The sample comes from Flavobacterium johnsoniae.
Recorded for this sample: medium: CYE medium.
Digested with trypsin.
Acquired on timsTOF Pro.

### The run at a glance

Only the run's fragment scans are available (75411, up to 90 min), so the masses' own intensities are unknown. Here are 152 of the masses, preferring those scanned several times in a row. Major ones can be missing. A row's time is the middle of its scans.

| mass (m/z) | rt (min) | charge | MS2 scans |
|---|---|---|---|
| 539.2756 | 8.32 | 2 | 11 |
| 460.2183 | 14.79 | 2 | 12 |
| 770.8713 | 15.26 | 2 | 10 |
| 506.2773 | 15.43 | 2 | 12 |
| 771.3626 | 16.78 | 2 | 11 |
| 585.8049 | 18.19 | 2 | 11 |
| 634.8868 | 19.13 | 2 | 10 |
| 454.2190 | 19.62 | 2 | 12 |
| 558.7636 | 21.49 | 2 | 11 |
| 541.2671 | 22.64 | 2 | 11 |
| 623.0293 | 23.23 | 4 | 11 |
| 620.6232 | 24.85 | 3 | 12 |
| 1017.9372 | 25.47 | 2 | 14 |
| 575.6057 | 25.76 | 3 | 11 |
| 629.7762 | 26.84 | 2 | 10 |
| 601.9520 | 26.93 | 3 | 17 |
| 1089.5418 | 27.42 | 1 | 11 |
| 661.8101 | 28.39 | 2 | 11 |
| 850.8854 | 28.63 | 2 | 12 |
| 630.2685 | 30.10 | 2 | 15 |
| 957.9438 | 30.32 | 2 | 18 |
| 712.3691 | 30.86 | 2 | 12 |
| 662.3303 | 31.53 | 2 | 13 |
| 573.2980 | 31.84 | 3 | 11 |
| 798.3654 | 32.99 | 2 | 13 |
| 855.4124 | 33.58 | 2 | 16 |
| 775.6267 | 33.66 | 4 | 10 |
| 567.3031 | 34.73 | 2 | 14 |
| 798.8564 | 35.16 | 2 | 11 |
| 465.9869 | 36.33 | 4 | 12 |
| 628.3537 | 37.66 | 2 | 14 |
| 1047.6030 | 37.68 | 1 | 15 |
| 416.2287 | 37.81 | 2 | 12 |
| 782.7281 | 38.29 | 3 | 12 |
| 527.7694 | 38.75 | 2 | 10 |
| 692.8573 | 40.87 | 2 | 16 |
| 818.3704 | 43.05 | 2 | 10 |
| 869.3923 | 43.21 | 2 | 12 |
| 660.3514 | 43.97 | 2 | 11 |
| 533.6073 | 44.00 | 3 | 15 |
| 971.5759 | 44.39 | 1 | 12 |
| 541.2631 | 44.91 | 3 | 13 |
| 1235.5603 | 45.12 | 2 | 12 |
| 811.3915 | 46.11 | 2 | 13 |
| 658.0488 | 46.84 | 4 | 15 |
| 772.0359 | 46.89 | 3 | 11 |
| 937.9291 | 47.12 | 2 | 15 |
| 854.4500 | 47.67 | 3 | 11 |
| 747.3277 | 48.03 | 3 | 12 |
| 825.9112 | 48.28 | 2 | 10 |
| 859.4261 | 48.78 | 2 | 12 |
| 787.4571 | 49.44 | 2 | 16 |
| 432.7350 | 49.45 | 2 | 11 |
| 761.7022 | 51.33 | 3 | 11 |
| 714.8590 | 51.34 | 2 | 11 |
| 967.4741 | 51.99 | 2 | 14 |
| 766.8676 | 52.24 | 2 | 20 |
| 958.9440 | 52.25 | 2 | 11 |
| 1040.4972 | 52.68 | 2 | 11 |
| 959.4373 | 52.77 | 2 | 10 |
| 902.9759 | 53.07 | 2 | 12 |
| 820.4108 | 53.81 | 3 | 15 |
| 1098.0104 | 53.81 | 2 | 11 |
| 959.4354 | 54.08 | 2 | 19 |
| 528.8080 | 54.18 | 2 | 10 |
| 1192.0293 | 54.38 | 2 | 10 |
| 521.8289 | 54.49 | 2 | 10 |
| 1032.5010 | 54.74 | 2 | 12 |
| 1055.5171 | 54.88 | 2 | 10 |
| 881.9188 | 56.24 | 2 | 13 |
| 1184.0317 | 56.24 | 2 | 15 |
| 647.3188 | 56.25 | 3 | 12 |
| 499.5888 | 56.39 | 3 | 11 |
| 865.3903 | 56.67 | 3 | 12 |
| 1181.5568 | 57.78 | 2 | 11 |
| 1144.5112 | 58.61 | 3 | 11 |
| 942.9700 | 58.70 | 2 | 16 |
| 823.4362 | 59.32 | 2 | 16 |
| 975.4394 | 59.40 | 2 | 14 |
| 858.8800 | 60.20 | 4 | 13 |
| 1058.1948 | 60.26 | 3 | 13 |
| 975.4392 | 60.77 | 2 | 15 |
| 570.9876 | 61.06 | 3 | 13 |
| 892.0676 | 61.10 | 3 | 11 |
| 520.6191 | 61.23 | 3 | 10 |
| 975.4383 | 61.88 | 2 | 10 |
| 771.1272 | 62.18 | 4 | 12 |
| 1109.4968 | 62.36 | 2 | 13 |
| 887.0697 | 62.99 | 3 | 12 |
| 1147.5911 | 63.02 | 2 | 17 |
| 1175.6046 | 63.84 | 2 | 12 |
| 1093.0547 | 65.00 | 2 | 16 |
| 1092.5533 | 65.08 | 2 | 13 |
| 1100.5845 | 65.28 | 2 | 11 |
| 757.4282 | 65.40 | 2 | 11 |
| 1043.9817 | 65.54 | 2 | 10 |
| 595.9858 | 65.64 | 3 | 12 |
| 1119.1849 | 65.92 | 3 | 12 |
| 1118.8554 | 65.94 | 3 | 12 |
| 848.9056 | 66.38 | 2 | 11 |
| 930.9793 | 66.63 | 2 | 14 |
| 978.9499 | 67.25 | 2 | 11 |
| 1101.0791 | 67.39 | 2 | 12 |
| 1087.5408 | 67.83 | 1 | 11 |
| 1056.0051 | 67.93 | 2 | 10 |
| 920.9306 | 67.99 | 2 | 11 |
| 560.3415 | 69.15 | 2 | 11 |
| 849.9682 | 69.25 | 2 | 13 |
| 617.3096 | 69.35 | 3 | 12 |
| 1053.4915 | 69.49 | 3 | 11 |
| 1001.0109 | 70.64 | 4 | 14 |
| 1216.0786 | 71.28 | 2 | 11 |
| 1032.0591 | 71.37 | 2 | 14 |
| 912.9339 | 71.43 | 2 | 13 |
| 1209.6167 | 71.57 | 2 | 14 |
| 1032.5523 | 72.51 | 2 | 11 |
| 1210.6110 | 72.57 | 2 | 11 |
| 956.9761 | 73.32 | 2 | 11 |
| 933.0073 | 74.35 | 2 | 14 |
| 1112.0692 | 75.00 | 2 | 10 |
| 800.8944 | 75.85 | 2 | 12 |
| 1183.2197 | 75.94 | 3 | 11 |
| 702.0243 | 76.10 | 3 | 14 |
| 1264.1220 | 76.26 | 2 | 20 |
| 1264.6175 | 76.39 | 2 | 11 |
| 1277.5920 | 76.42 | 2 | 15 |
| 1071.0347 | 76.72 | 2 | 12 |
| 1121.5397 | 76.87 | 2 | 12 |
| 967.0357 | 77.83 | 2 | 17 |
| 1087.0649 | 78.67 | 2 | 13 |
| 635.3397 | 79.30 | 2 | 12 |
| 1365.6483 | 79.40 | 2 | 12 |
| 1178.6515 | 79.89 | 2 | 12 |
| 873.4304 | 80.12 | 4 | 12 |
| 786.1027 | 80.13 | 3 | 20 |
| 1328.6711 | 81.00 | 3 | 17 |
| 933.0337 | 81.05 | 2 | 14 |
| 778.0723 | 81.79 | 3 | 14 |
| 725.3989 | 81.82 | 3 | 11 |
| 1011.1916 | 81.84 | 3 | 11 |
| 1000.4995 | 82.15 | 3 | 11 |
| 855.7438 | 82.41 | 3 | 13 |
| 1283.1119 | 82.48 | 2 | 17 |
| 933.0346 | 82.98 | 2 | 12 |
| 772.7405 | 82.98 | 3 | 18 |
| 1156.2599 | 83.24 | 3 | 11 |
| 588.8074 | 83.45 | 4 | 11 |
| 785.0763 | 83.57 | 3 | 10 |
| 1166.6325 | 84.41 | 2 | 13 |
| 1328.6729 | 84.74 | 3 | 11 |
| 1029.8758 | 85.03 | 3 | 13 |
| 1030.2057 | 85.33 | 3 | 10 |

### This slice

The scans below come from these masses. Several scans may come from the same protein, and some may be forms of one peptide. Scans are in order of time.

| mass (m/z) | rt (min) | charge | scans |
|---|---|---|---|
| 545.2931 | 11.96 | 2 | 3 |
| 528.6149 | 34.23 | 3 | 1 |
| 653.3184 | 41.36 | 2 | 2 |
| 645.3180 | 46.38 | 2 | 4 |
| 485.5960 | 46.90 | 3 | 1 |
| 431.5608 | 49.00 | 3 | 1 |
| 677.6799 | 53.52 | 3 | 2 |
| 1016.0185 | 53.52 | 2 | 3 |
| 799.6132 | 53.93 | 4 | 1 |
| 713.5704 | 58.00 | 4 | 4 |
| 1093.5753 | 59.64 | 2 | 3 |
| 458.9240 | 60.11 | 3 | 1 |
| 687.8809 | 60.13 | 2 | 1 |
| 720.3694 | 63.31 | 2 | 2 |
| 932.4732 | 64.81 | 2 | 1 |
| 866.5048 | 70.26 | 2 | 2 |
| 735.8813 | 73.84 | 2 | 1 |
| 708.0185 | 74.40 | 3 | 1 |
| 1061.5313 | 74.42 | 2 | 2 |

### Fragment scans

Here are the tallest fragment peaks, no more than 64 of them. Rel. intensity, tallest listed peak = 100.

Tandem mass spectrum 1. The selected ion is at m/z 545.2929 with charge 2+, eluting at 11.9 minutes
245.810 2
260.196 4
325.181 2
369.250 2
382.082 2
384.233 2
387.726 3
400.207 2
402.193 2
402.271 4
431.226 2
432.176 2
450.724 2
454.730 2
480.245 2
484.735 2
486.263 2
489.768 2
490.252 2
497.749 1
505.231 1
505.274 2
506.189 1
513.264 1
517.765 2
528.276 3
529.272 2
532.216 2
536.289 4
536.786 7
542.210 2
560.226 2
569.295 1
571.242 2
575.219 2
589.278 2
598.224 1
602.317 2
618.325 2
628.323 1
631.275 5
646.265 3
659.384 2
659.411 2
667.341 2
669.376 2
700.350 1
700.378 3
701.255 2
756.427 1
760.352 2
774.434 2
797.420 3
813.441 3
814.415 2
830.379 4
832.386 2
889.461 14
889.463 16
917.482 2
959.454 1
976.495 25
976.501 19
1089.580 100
Peak labels:
| m/z | ion |
|---|---|
| 260.196 | y(2) |
| 402.271 | y(4) |
| 659.411 | y(6) |
| 774.434 | y(7) |
| 387.726 | y(7)++ |
| 889.463 | y(8) |
| 976.495 | y(9) |
| 560.226 | b(5) |
| 830.379 | b(8) |
| 756.427 | y(7)-H2O |
| 959.454 | y(9)-NH3 |
| 480.245 | y(9)-NH3++ |
| 542.210 | b(5)-H2O |
| 536.289 | precursor-H2O++ |
| 536.786 | precursor-NH3++ |
| 1089.580 | precursor |
Proposed sequence: LSDDEKAALK (prob. 0.99)

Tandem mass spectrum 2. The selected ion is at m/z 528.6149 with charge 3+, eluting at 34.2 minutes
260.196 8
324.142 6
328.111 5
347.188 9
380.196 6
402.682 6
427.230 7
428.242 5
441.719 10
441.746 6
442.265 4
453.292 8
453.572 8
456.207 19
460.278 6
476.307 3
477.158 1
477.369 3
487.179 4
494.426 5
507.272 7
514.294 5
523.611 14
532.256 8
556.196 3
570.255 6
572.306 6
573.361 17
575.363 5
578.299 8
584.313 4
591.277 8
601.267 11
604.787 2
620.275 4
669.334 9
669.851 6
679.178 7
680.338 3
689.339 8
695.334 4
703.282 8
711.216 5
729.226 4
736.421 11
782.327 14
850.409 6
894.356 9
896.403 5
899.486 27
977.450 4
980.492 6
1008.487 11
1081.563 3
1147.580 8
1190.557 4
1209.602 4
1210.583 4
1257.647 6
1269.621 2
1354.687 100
Peak labels:
| m/z | ion |
|---|---|
| 347.188 | y(3) |
| 460.278 | y(4) |
| 573.361 | y(5) |
| 736.421 | y(6) |
| 899.486 | y(7) |
| 514.294 | y(8)++ |
| 1257.647 | y(10) |
| 1354.687 | y(11) |
| 442.265 | y(4)-H2O |
| 669.334 | y(11)-NH3++ |
| 328.111 | internal PDD |
| 456.207 | internal KPDD |
| 570.255 | internal DKYY |
Proposed sequence: TKPDDKYYLLAEK (prob. 0.99)

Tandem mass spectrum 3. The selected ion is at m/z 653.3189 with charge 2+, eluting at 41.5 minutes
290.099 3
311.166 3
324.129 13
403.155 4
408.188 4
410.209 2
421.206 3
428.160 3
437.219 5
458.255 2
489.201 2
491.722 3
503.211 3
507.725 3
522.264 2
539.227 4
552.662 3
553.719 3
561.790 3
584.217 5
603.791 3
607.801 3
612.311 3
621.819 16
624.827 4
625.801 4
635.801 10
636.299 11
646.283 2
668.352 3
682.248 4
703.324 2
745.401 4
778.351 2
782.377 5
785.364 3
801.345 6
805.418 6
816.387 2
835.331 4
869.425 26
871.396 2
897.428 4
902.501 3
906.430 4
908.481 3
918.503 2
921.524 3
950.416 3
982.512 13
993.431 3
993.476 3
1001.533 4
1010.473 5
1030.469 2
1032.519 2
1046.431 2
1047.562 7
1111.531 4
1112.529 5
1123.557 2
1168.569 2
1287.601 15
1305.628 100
Peak labels:
| m/z | ion |
|---|---|
| 668.352 | y(6) |
| 782.377 | y(7) |
| 869.425 | y(8) |
| 982.512 | y(9) |
| 1111.531 | y(10) |
| 324.129 | b(3) |
| 437.219 | b(4) |
| 1046.431 | b(10) |
| 805.418 | y(8)-CH4SO |
| 918.503 | y(9)-CH4SO |
| 778.351 | b(8)-CH4SO |
| 1305.628 | precursor |
| 1112.529 | y(10) isotope |
Proposed sequence: GHELSNGM[Oxidation]FGIK (prob. 0.99)

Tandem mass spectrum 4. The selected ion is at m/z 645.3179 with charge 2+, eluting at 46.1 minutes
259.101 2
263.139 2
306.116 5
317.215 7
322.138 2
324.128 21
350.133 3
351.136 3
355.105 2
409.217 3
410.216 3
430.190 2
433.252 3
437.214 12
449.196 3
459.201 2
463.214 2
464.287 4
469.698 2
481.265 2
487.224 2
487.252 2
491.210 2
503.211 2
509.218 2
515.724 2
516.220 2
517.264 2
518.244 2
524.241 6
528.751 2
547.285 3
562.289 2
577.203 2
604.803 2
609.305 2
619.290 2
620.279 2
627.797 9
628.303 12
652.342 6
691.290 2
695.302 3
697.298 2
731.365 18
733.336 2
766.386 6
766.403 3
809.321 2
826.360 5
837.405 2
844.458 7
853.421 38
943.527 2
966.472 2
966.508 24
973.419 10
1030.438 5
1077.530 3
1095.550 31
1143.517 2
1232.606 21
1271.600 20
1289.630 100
Against scan 3, the neutral mass is about 16.00 Da lighter. Shared peaks include that scan's b(3) and b(4). Moved by the same mass: scan 3's b(10) to 1030.438, y(6) to 652.342, y(7) to 766.386, y(8) to 853.421, y(9) to 966.508.
Peak labels:
| m/z | ion |
|---|---|
| 317.215 | y(3) |
| 464.287 | y(4) |
| 652.342 | y(6) |
| 766.386 | y(7) |
| 853.421 | y(8) |
| 966.508 | y(9) |
| 1095.550 | y(10) |
| 1232.606 | y(11) |
| 324.128 | b(3) |
| 437.214 | b(4) |
| 524.241 | b(5) |
| 695.302 | b(7) |
| 826.360 | b(8) |
| 973.419 | b(9) |
| 1030.438 | b(10) |
| 515.724 | b(10)++ |
| 1143.517 | b(11) |
| 1077.530 | y(10)-H2O |
| 306.116 | b(3)-H2O |
| 620.279 | b(6)-H2O |
| 809.321 | b(8)-NH3 |
| 409.217 | a(4) |
| 1289.630 | precursor |
| 259.101 | internal SNG |
Proposed sequence: GHELSNGMFGIK (prob. 0.99)

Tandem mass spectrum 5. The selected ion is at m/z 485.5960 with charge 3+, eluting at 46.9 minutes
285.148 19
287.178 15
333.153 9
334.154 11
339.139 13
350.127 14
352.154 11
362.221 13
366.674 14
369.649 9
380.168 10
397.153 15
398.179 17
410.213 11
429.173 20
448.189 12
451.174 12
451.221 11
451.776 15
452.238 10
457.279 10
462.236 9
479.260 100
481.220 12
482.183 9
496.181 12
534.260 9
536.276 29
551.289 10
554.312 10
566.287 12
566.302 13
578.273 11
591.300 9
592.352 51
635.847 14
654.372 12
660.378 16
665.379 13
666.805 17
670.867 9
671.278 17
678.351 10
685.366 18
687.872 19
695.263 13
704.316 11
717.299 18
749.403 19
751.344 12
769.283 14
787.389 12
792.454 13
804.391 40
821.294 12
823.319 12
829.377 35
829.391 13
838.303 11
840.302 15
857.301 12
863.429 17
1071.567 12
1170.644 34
Peak labels:
| m/z | ion |
|---|---|
| 479.260 | y(4) |
| 592.352 | y(5) |
| 1071.567 | y(9) |
| 536.276 | y(9)++ |
| 1170.644 | y(10) |
| 670.867 | y(12)++ |
| 863.429 | b(8) |
| 462.236 | y(4)-NH3 |
| 366.674 | b(7)-H2O++ |
| 333.153 | internal AFN |
Proposed sequence: NAVVHDNIIAFNK (prob. 0.90)

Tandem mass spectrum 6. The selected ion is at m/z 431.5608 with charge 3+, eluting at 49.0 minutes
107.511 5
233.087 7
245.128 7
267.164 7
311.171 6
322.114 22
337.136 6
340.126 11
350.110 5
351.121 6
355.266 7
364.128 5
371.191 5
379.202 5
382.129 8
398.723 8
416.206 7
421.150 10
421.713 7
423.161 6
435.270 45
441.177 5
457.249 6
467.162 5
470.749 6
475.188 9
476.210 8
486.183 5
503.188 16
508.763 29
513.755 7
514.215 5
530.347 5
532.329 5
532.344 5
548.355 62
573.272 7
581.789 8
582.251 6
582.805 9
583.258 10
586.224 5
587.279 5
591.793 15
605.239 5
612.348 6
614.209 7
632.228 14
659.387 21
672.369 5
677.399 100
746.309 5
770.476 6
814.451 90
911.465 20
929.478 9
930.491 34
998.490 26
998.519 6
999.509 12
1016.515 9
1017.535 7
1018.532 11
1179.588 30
Peak labels:
| m/z | ion |
|---|---|
| 435.270 | y(3) |
| 548.355 | y(4) |
| 677.399 | y(5) |
| 814.451 | y(6) |
| 929.478 | y(7) |
| 1016.515 | y(8) |
| 508.763 | y(8)++ |
| 1179.588 | y(9) |
| 530.347 | y(4)-H2O |
| 659.387 | y(5)-H2O |
| 398.723 | y(6)-H2O++ |
| 911.465 | y(7)-H2O |
| 998.519 | y(8)-H2O |
| 581.789 | y(9)-NH3++ |
| 322.114 | internal SDH-H2O |
| 340.126 | internal SDH |
| 503.188 | internal YSDH |
Proposed sequence: LYSDHEIFLR (prob. 0.99)

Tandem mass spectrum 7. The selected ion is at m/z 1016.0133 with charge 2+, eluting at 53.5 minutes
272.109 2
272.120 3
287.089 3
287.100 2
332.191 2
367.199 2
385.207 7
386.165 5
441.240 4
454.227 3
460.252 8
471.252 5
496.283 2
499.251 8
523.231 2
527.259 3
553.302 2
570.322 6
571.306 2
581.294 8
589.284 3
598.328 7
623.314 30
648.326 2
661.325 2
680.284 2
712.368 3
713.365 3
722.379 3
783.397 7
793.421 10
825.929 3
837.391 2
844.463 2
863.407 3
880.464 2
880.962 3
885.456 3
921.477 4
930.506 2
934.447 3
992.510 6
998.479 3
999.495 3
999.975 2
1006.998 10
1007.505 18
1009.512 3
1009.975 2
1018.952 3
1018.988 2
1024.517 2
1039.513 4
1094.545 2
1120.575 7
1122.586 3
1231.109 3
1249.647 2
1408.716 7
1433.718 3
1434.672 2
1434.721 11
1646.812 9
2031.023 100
Peak labels:
| m/z | ion |
|---|---|
| 332.191 | y(3) |
| 460.252 | y(4) |
| 623.314 | y(5) |
| 722.379 | y(6) |
| 793.421 | y(7) |
| 921.477 | y(8) |
| 992.510 | y(9) |
| 1120.575 | y(10) |
| 1433.718 | y(13) |
| 1646.812 | y(15) |
| 880.464 | y(16)++ |
| 272.120 | b(3) |
| 385.207 | b(4) |
| 499.251 | b(5) |
| 598.328 | b(6) |
| 712.368 | b(7) |
| 783.397 | b(8) |
| 1039.513 | b(10) |
| 1408.716 | b(14) |
| 367.199 | b(4)-H2O |
| 581.294 | b(6)-NH3 |
| 471.252 | a(5) |
| 570.322 | a(6) |
| 1006.998 | precursor-H2O++ |
| 1007.505 | precursor-NH3++ |
| 2031.023 | precursor |
| 880.962 | y(16)++ isotope |
Proposed sequence: GDVINVNAQQAQAVYQNAK (prob. 0.99)

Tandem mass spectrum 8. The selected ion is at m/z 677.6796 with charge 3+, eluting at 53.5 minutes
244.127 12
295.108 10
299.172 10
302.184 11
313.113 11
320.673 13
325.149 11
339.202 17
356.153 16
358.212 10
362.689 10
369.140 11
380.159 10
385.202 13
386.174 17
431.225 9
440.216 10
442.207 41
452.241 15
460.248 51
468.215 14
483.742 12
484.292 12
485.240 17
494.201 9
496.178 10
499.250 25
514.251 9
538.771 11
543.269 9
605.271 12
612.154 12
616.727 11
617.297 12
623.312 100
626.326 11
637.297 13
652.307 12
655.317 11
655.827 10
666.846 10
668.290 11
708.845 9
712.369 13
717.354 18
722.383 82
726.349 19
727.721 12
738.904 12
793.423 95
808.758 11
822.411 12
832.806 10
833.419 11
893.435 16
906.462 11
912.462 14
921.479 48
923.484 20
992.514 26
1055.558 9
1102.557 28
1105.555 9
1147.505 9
The same neutral mass as scan 7, at another charge and at about the same time. The peaks in common include that scan's b(5), b(7), y(4), y(5), y(6), y(7), y(8) and y(9).
Peak labels:
| m/z | ion |
|---|---|
| 460.248 | y(4) |
| 623.312 | y(5) |
| 722.383 | y(6) |
| 793.423 | y(7) |
| 921.479 | y(8) |
| 992.514 | y(9) |
| 717.354 | y(13)++ |
| 385.202 | b(4) |
| 499.250 | b(5) |
| 712.369 | b(7) |
| 708.845 | y(13)-NH3++ |
| 893.435 | b(9)-H2O |
| 244.127 | a(3) |
| 299.172 | internal QAV |
Proposed sequence: GDVINVNAQQAQAVYQNAK (prob. 0.99)

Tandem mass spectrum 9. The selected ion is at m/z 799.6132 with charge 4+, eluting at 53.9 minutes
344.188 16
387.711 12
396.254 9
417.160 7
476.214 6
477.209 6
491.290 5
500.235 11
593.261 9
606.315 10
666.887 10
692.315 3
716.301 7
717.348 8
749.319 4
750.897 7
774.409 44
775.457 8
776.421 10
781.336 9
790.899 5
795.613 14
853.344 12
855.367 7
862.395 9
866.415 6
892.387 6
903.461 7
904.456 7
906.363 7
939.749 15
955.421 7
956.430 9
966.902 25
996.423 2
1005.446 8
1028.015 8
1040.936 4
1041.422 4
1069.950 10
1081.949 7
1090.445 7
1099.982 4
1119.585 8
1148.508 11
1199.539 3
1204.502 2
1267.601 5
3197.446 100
Peak labels:
| m/z | ion |
|---|---|
| 491.290 | y(4) |
| 606.315 | y(5) |
| 774.409 | y(7) |
| 387.711 | y(7)++ |
| 903.461 | y(8) |
| 955.421 | y(17)++ |
| 939.749 | y(25)+++ |
| 862.395 | b(8) |
| 500.235 | b(9)++ |
| 593.261 | b(10)++ |
| 781.336 | b(13)++ |
| 853.344 | b(15)++ |
| 1090.445 | b(19)++ |
| 866.415 | y(16)-H2O++ |
| 476.214 | b(4)-H2O |
| 1081.949 | b(19)-NH3++ |
Proposed sequence: SYKDEPAAHWTC[Carbamidomethyl]DGSPEFTLEPADKTSR (prob. 0.90)

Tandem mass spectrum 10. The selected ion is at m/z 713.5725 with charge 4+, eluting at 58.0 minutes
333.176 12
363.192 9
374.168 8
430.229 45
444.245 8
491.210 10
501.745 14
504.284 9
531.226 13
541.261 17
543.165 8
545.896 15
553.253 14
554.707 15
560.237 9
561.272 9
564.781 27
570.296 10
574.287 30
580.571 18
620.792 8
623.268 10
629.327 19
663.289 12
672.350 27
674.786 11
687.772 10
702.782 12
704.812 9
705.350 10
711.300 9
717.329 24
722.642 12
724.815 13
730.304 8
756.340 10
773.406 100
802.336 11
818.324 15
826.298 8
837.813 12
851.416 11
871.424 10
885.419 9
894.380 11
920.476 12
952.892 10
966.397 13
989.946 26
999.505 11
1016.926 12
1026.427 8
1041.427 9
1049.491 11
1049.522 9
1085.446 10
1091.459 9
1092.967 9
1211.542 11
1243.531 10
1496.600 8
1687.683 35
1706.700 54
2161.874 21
Peak labels:
| m/z | ion |
|---|---|
| 333.176 | y(3) |
| 430.229 | y(4) |
| 672.350 | y(6) |
| 773.406 | y(7) |
| 920.476 | y(8) |
| 1049.522 | y(9) |
| 623.268 | b(5) |
| 966.397 | b(17)++ |
| 541.261 | y(5)-H2O |
| 564.781 | y(10)-H2O++ |
| 1687.683 | b(15)-H2O |
| 2161.874 | b(19)-H2O |
Proposed sequence: SYKDEPAAHWTC[Carbamidomethyl]DGSPEFTLEPADK (prob. 0.90)

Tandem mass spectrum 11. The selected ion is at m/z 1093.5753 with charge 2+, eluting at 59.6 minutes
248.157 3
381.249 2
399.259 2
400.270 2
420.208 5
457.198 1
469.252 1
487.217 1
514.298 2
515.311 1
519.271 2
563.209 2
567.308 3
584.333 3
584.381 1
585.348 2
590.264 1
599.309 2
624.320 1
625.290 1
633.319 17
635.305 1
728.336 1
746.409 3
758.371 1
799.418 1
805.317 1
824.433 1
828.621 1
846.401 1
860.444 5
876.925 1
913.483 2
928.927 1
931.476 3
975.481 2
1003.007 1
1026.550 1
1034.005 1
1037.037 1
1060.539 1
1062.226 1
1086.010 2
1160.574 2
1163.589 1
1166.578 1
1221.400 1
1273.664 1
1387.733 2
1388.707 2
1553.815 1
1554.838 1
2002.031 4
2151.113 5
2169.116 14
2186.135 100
Peak labels:
| m/z | ion |
|---|---|
| 248.157 | y(2) |
| 420.208 | y(4) |
| 519.271 | y(5) |
| 633.319 | y(6) |
| 746.409 | y(7) |
| 860.444 | y(8) |
| 931.476 | y(9) |
| 1160.574 | y(11) |
| 1273.664 | y(12) |
| 1387.733 | y(13) |
| 2002.031 | y(19) |
| 1037.037 | y(20)++ |
| 399.259 | b(4) |
| 584.333 | b(6) |
| 799.418 | b(8) |
| 913.483 | b(9) |
| 1026.550 | b(10) |
| 1553.815 | b(15) |
| 381.249 | b(4)-H2O |
| 567.308 | b(6)-NH3 |
| 2186.135 | precursor |
Proposed sequence: LALTNAQSNLTQANINVGDTK (prob. 0.99)

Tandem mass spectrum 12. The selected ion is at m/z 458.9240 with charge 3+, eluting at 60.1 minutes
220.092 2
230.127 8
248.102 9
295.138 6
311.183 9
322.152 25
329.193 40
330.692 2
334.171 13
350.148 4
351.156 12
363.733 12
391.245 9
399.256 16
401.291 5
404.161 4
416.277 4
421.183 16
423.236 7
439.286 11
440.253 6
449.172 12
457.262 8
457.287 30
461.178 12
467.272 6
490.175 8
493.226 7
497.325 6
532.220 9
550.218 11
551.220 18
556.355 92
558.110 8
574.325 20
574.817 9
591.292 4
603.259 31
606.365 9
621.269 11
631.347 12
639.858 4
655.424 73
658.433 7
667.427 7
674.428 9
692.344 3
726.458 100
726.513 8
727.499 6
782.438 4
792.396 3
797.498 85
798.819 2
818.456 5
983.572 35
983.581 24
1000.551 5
Peak labels:
| m/z | ion |
|---|---|
| 329.193 | y(3) |
| 457.287 | y(4) |
| 556.355 | y(5) |
| 655.424 | y(6) |
| 726.458 | y(7) |
| 363.733 | y(7)++ |
| 797.498 | y(8) |
| 399.256 | y(8)++ |
| 983.581 | y(9) |
| 311.183 | y(3)-H2O |
| 322.152 | internal YW-CO |
| 350.148 | internal YW |
| 421.183 | internal YWA |
Proposed sequence: VEYWAAVVKPGR (prob. 0.99)

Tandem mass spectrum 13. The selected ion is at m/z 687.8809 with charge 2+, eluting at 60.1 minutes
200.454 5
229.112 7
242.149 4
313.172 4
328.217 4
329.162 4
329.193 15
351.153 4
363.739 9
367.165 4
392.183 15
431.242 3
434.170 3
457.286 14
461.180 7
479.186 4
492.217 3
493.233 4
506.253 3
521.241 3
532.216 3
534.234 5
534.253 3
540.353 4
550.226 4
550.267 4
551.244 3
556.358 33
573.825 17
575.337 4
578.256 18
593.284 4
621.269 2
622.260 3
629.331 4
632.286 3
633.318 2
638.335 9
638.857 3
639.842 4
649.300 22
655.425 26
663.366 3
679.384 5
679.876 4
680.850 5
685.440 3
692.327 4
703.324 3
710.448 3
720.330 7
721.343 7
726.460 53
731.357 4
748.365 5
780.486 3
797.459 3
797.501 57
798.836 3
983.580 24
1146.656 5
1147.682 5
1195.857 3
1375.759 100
The same neutral mass as scan 12, at another charge and at about the same time. Recurring here: scan 12's y(3), y(4), y(5), y(6), y(7), y(7)++, y(8) and y(9).
Peak labels:
| m/z | ion |
|---|---|
| 329.193 | y(3) |
| 457.286 | y(4) |
| 556.358 | y(5) |
| 655.425 | y(6) |
| 328.217 | y(6)++ |
| 726.460 | y(7) |
| 363.739 | y(7)++ |
| 797.501 | y(8) |
| 983.580 | y(9) |
| 1146.656 | y(10) |
| 573.825 | y(10)++ |
| 392.183 | b(3) |
| 578.256 | b(4) |
| 649.300 | b(5) |
| 720.330 | b(6) |
| 550.267 | a(4) |
| 242.149 | internal AAV |
| 329.162 | internal WAA |
Proposed sequence: VEYWAAVVKPGR (prob. 0.99)

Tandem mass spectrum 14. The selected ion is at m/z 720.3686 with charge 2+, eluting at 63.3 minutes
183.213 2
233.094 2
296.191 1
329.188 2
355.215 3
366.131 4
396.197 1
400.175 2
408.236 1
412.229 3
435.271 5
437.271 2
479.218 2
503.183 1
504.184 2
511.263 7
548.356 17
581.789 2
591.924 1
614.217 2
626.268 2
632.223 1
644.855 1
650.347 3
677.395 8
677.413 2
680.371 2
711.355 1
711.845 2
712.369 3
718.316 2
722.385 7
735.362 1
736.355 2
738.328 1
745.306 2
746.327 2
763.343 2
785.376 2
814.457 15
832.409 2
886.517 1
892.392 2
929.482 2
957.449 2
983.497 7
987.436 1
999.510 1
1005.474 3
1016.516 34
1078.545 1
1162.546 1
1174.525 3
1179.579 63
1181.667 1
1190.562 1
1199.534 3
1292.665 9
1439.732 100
Against scan 6, the neutral mass is about 147.06 Da heavier. Recurring here: that scan's y(3), y(4), y(5), y(6), y(7), y(8) and y(9).
Peak labels:
| m/z | ion |
|---|---|
| 435.271 | y(3) |
| 548.356 | y(4) |
| 677.395 | y(5) |
| 814.457 | y(6) |
| 929.482 | y(7) |
| 1016.516 | y(8) |
| 1179.579 | y(9) |
| 1292.665 | y(10) |
| 763.343 | b(6) |
| 892.392 | b(7) |
| 1005.474 | b(8) |
| 1162.546 | y(9)-NH3 |
| 1439.732 | precursor |
| 366.131 | internal YSD |
Proposed sequence: FLYSDHEIFLR (prob. 0.99)

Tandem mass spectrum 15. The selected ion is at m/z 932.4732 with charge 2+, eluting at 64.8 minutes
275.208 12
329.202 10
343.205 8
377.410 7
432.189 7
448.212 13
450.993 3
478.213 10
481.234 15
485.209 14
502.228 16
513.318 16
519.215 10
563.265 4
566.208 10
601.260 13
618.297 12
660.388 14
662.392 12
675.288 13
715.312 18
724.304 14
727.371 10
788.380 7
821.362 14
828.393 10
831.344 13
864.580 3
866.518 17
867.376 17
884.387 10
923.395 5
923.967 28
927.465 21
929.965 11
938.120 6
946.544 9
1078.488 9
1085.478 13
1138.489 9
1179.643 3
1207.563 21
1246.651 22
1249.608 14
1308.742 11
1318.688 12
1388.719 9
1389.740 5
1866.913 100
Peak labels:
| m/z | ion |
|---|---|
| 343.205 | y(3) |
| 513.318 | y(5) |
| 660.388 | y(6) |
| 1246.651 | y(12) |
| 1388.719 | y(14) |
| 618.297 | b(6) |
| 601.260 | b(6)-NH3 |
| 715.312 | b(7)-NH3 |
| 923.967 | precursor-NH3++ |
Proposed sequence: FDNVAANSTNGLFVAAPR (prob. 0.90)

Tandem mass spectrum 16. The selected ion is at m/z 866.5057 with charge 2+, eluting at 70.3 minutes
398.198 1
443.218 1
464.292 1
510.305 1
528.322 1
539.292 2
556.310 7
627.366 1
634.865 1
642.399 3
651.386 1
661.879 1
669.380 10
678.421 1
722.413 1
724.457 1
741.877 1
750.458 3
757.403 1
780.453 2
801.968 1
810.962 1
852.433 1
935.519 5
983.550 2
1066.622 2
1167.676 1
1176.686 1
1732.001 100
Peak labels:
| m/z | ion |
|---|---|
| 464.292 | y(4) |
| 678.421 | y(6) |
| 935.519 | y(9) |
| 1176.686 | y(11) |
| 443.218 | b(4) |
| 556.310 | b(5) |
| 983.550 | b(9) |
| 1167.676 | b(11) |
| 634.865 | b(12)++ |
| 539.292 | b(5)-NH3 |
| 651.386 | b(6)-H2O |
| 780.453 | b(7)-NH3 |
| 661.879 | b(13)-NH3++ |
| 1732.001 | precursor |
Proposed sequence: LSQNLLKGEALTAFVK (prob. 0.99)

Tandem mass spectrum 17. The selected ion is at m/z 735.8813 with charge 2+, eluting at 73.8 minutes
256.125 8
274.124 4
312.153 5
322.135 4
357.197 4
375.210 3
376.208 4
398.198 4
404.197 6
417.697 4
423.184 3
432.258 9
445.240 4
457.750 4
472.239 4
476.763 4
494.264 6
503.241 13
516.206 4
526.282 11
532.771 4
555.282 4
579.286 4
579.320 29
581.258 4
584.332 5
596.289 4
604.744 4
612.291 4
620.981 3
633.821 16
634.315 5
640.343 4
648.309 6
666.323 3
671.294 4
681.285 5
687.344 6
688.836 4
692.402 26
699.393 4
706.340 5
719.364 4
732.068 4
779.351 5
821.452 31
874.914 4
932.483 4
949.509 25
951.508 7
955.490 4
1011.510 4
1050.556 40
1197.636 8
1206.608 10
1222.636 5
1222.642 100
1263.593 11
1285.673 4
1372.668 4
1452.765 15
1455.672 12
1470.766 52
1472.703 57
Peak labels:
| m/z | ion |
|---|---|
| 432.258 | y(4) |
| 579.320 | y(5) |
| 692.402 | y(6) |
| 821.452 | y(7) |
| 949.509 | y(8) |
| 1050.556 | y(9) |
| 1197.636 | y(10) |
| 779.351 | b(7) |
| 932.483 | y(8)-NH3 |
| 633.821 | y(11)-H2O++ |
| 634.315 | y(11)-NH3++ |
| 256.125 | b(3)-H2O |
| 1470.766 | precursor |
| 423.184 | internal SSFT |
| 472.239 | internal TQEI |
Proposed sequence: VSSFTQEIFSGIR (prob. 0.99)

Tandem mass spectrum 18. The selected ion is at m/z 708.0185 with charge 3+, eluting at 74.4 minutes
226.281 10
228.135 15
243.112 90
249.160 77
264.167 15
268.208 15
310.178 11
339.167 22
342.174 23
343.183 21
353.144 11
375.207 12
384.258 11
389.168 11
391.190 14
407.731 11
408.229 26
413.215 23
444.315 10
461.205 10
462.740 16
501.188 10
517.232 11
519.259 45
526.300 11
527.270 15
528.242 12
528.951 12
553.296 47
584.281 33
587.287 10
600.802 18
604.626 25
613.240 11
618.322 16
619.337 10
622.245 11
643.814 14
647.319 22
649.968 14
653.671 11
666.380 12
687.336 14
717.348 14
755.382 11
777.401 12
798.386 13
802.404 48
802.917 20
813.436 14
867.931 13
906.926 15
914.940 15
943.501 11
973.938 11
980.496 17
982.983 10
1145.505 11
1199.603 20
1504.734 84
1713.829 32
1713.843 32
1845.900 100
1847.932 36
Peak labels:
| m/z | ion |
|---|---|
| 310.178 | y(2) |
| 553.296 | y(4) |
| 666.380 | y(5) |
| 813.436 | y(6) |
| 1199.603 | y(10) |
| 643.814 | y(11)++ |
| 717.348 | y(12)++ |
| 1504.734 | y(13) |
| 802.404 | y(14)++ |
| 1845.900 | y(16) |
| 391.190 | b(3) |
| 519.259 | b(4) |
| 618.322 | b(5) |
| 980.496 | b(9) |
| 906.926 | b(16)++ |
| 462.740 | y(7)-H2O++ |
| 527.270 | y(8)-H2O++ |
| 1713.843 | y(15)-H2O |
| 914.940 | y(16)-NH3++ |
| 249.160 | a(2) |
| 228.135 | internal IN |
| 342.174 | internal NQV |
| 413.215 | internal NQVA |
Proposed sequence: YINQVAFSGAEEFLDKYK (prob. 0.99)

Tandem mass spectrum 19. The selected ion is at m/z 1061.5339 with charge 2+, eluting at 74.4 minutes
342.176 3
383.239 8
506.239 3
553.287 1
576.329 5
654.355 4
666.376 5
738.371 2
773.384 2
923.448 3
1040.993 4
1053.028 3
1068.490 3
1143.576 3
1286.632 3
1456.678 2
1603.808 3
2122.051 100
Peak labels:
| m/z | ion |
|---|---|
| 553.287 | y(4) |
| 666.376 | y(5) |
| 1286.632 | y(11) |
| 1603.808 | y(14) |
| 923.448 | b(8) |
| 1456.678 | b(13) |
| 1053.028 | precursor-NH3++ |
| 2122.051 | precursor |
Proposed sequence: YINQVAFSGAEEFLDKYK (prob. 0.90)

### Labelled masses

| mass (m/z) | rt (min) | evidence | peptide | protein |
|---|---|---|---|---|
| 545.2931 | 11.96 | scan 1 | LSDDEKAALK | Heat shock protein Hsp90 (A5FND0) |
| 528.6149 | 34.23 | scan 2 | TKPDDKYYLLAEK | Cytokinin riboside 5'-monophosphate phosphoribohydrolase (A5FBB5) |
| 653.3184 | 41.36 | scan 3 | GHELSNGM[Oxidation]FGIK | rplP |
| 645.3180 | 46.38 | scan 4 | GHELSNGMFGIK | rplP |
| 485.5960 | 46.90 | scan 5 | NAVVHDNIIAFNK | ABC transporter related (A5FHT7) |
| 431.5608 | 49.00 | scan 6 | LYSDHEIFLR | Heat shock protein Hsp90 (A5FND0) |
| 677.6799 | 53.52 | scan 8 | GDVINVNAQQAQAVYQNAK | RND family efflux transporter, MFP subunit (A0A1M5H362) |
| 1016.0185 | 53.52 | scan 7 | GDVINVNAQQAQAVYQNAK | RND family efflux transporter, MFP subunit (A0A1M5H362) |
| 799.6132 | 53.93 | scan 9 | SYKDEPAAHWTC[Carbamidomethyl]DGSPEFTLEPADKTSR | Heat shock protein Hsp90 (A5FND0) |
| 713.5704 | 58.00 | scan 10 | SYKDEPAAHWTC[Carbamidomethyl]DGSPEFTLEPADK | Heat shock protein Hsp90 (A5FND0) |
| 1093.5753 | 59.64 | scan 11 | LALTNAQSNLTQANINVGDTK | RND family efflux transporter, MFP subunit (A0A1M5H362) |
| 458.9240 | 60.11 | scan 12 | VEYWAAVVKPGR | rplP |
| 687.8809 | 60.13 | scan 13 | VEYWAAVVKPGR | rplP |
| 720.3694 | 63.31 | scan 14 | FLYSDHEIFLR | Heat shock protein Hsp90 (A5FND0) |
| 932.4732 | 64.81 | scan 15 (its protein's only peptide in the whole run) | FDNVAANSTNGLFVAAPR | chiA (rests on one peptide) |
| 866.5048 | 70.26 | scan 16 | LSQNLLKGEALTAFVK | Heat shock protein Hsp90 (A5FND0) |
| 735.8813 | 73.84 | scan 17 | VSSFTQEIFSGIR | ABC transporter related (A5FHT7) |
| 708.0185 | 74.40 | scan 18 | YINQVAFSGAEEFLDKYK | Heat shock protein Hsp90 (A5FND0) |
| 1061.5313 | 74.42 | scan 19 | YINQVAFSGAEEFLDKYK | Heat shock protein Hsp90 (A5FND0) |

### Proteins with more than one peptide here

- Scans 1, 6, 9, 10, 14, 16, 18 and 19: 7 peptides of Heat shock protein Hsp90 (Fjoh_0260, A5FND0). These scans cover residues 20-30, 89-106, 138-165, 503-512 and 605-620 of its 627 residues.
- Scans 3, 4, 12 and 13: 2 peptides of Large ribosomal subunit protein uL16 (rplP, A5FMZ3). These scans cover residues 24-35 and 92-103 of its 141 residues.
- Scans 5 and 17: 2 peptides of ABC transporter related (Fjoh_2200, A5FHT7). These scans cover residues 209-221 and 462-474 of its 592 residues.
- Scans 7, 8 and 11: 2 peptides of RND family efflux transporter, MFP subunit (SAMN05444388_101683, A0A1M5H362). These scans cover residues 103-121 and 146-166 of its 355 residues.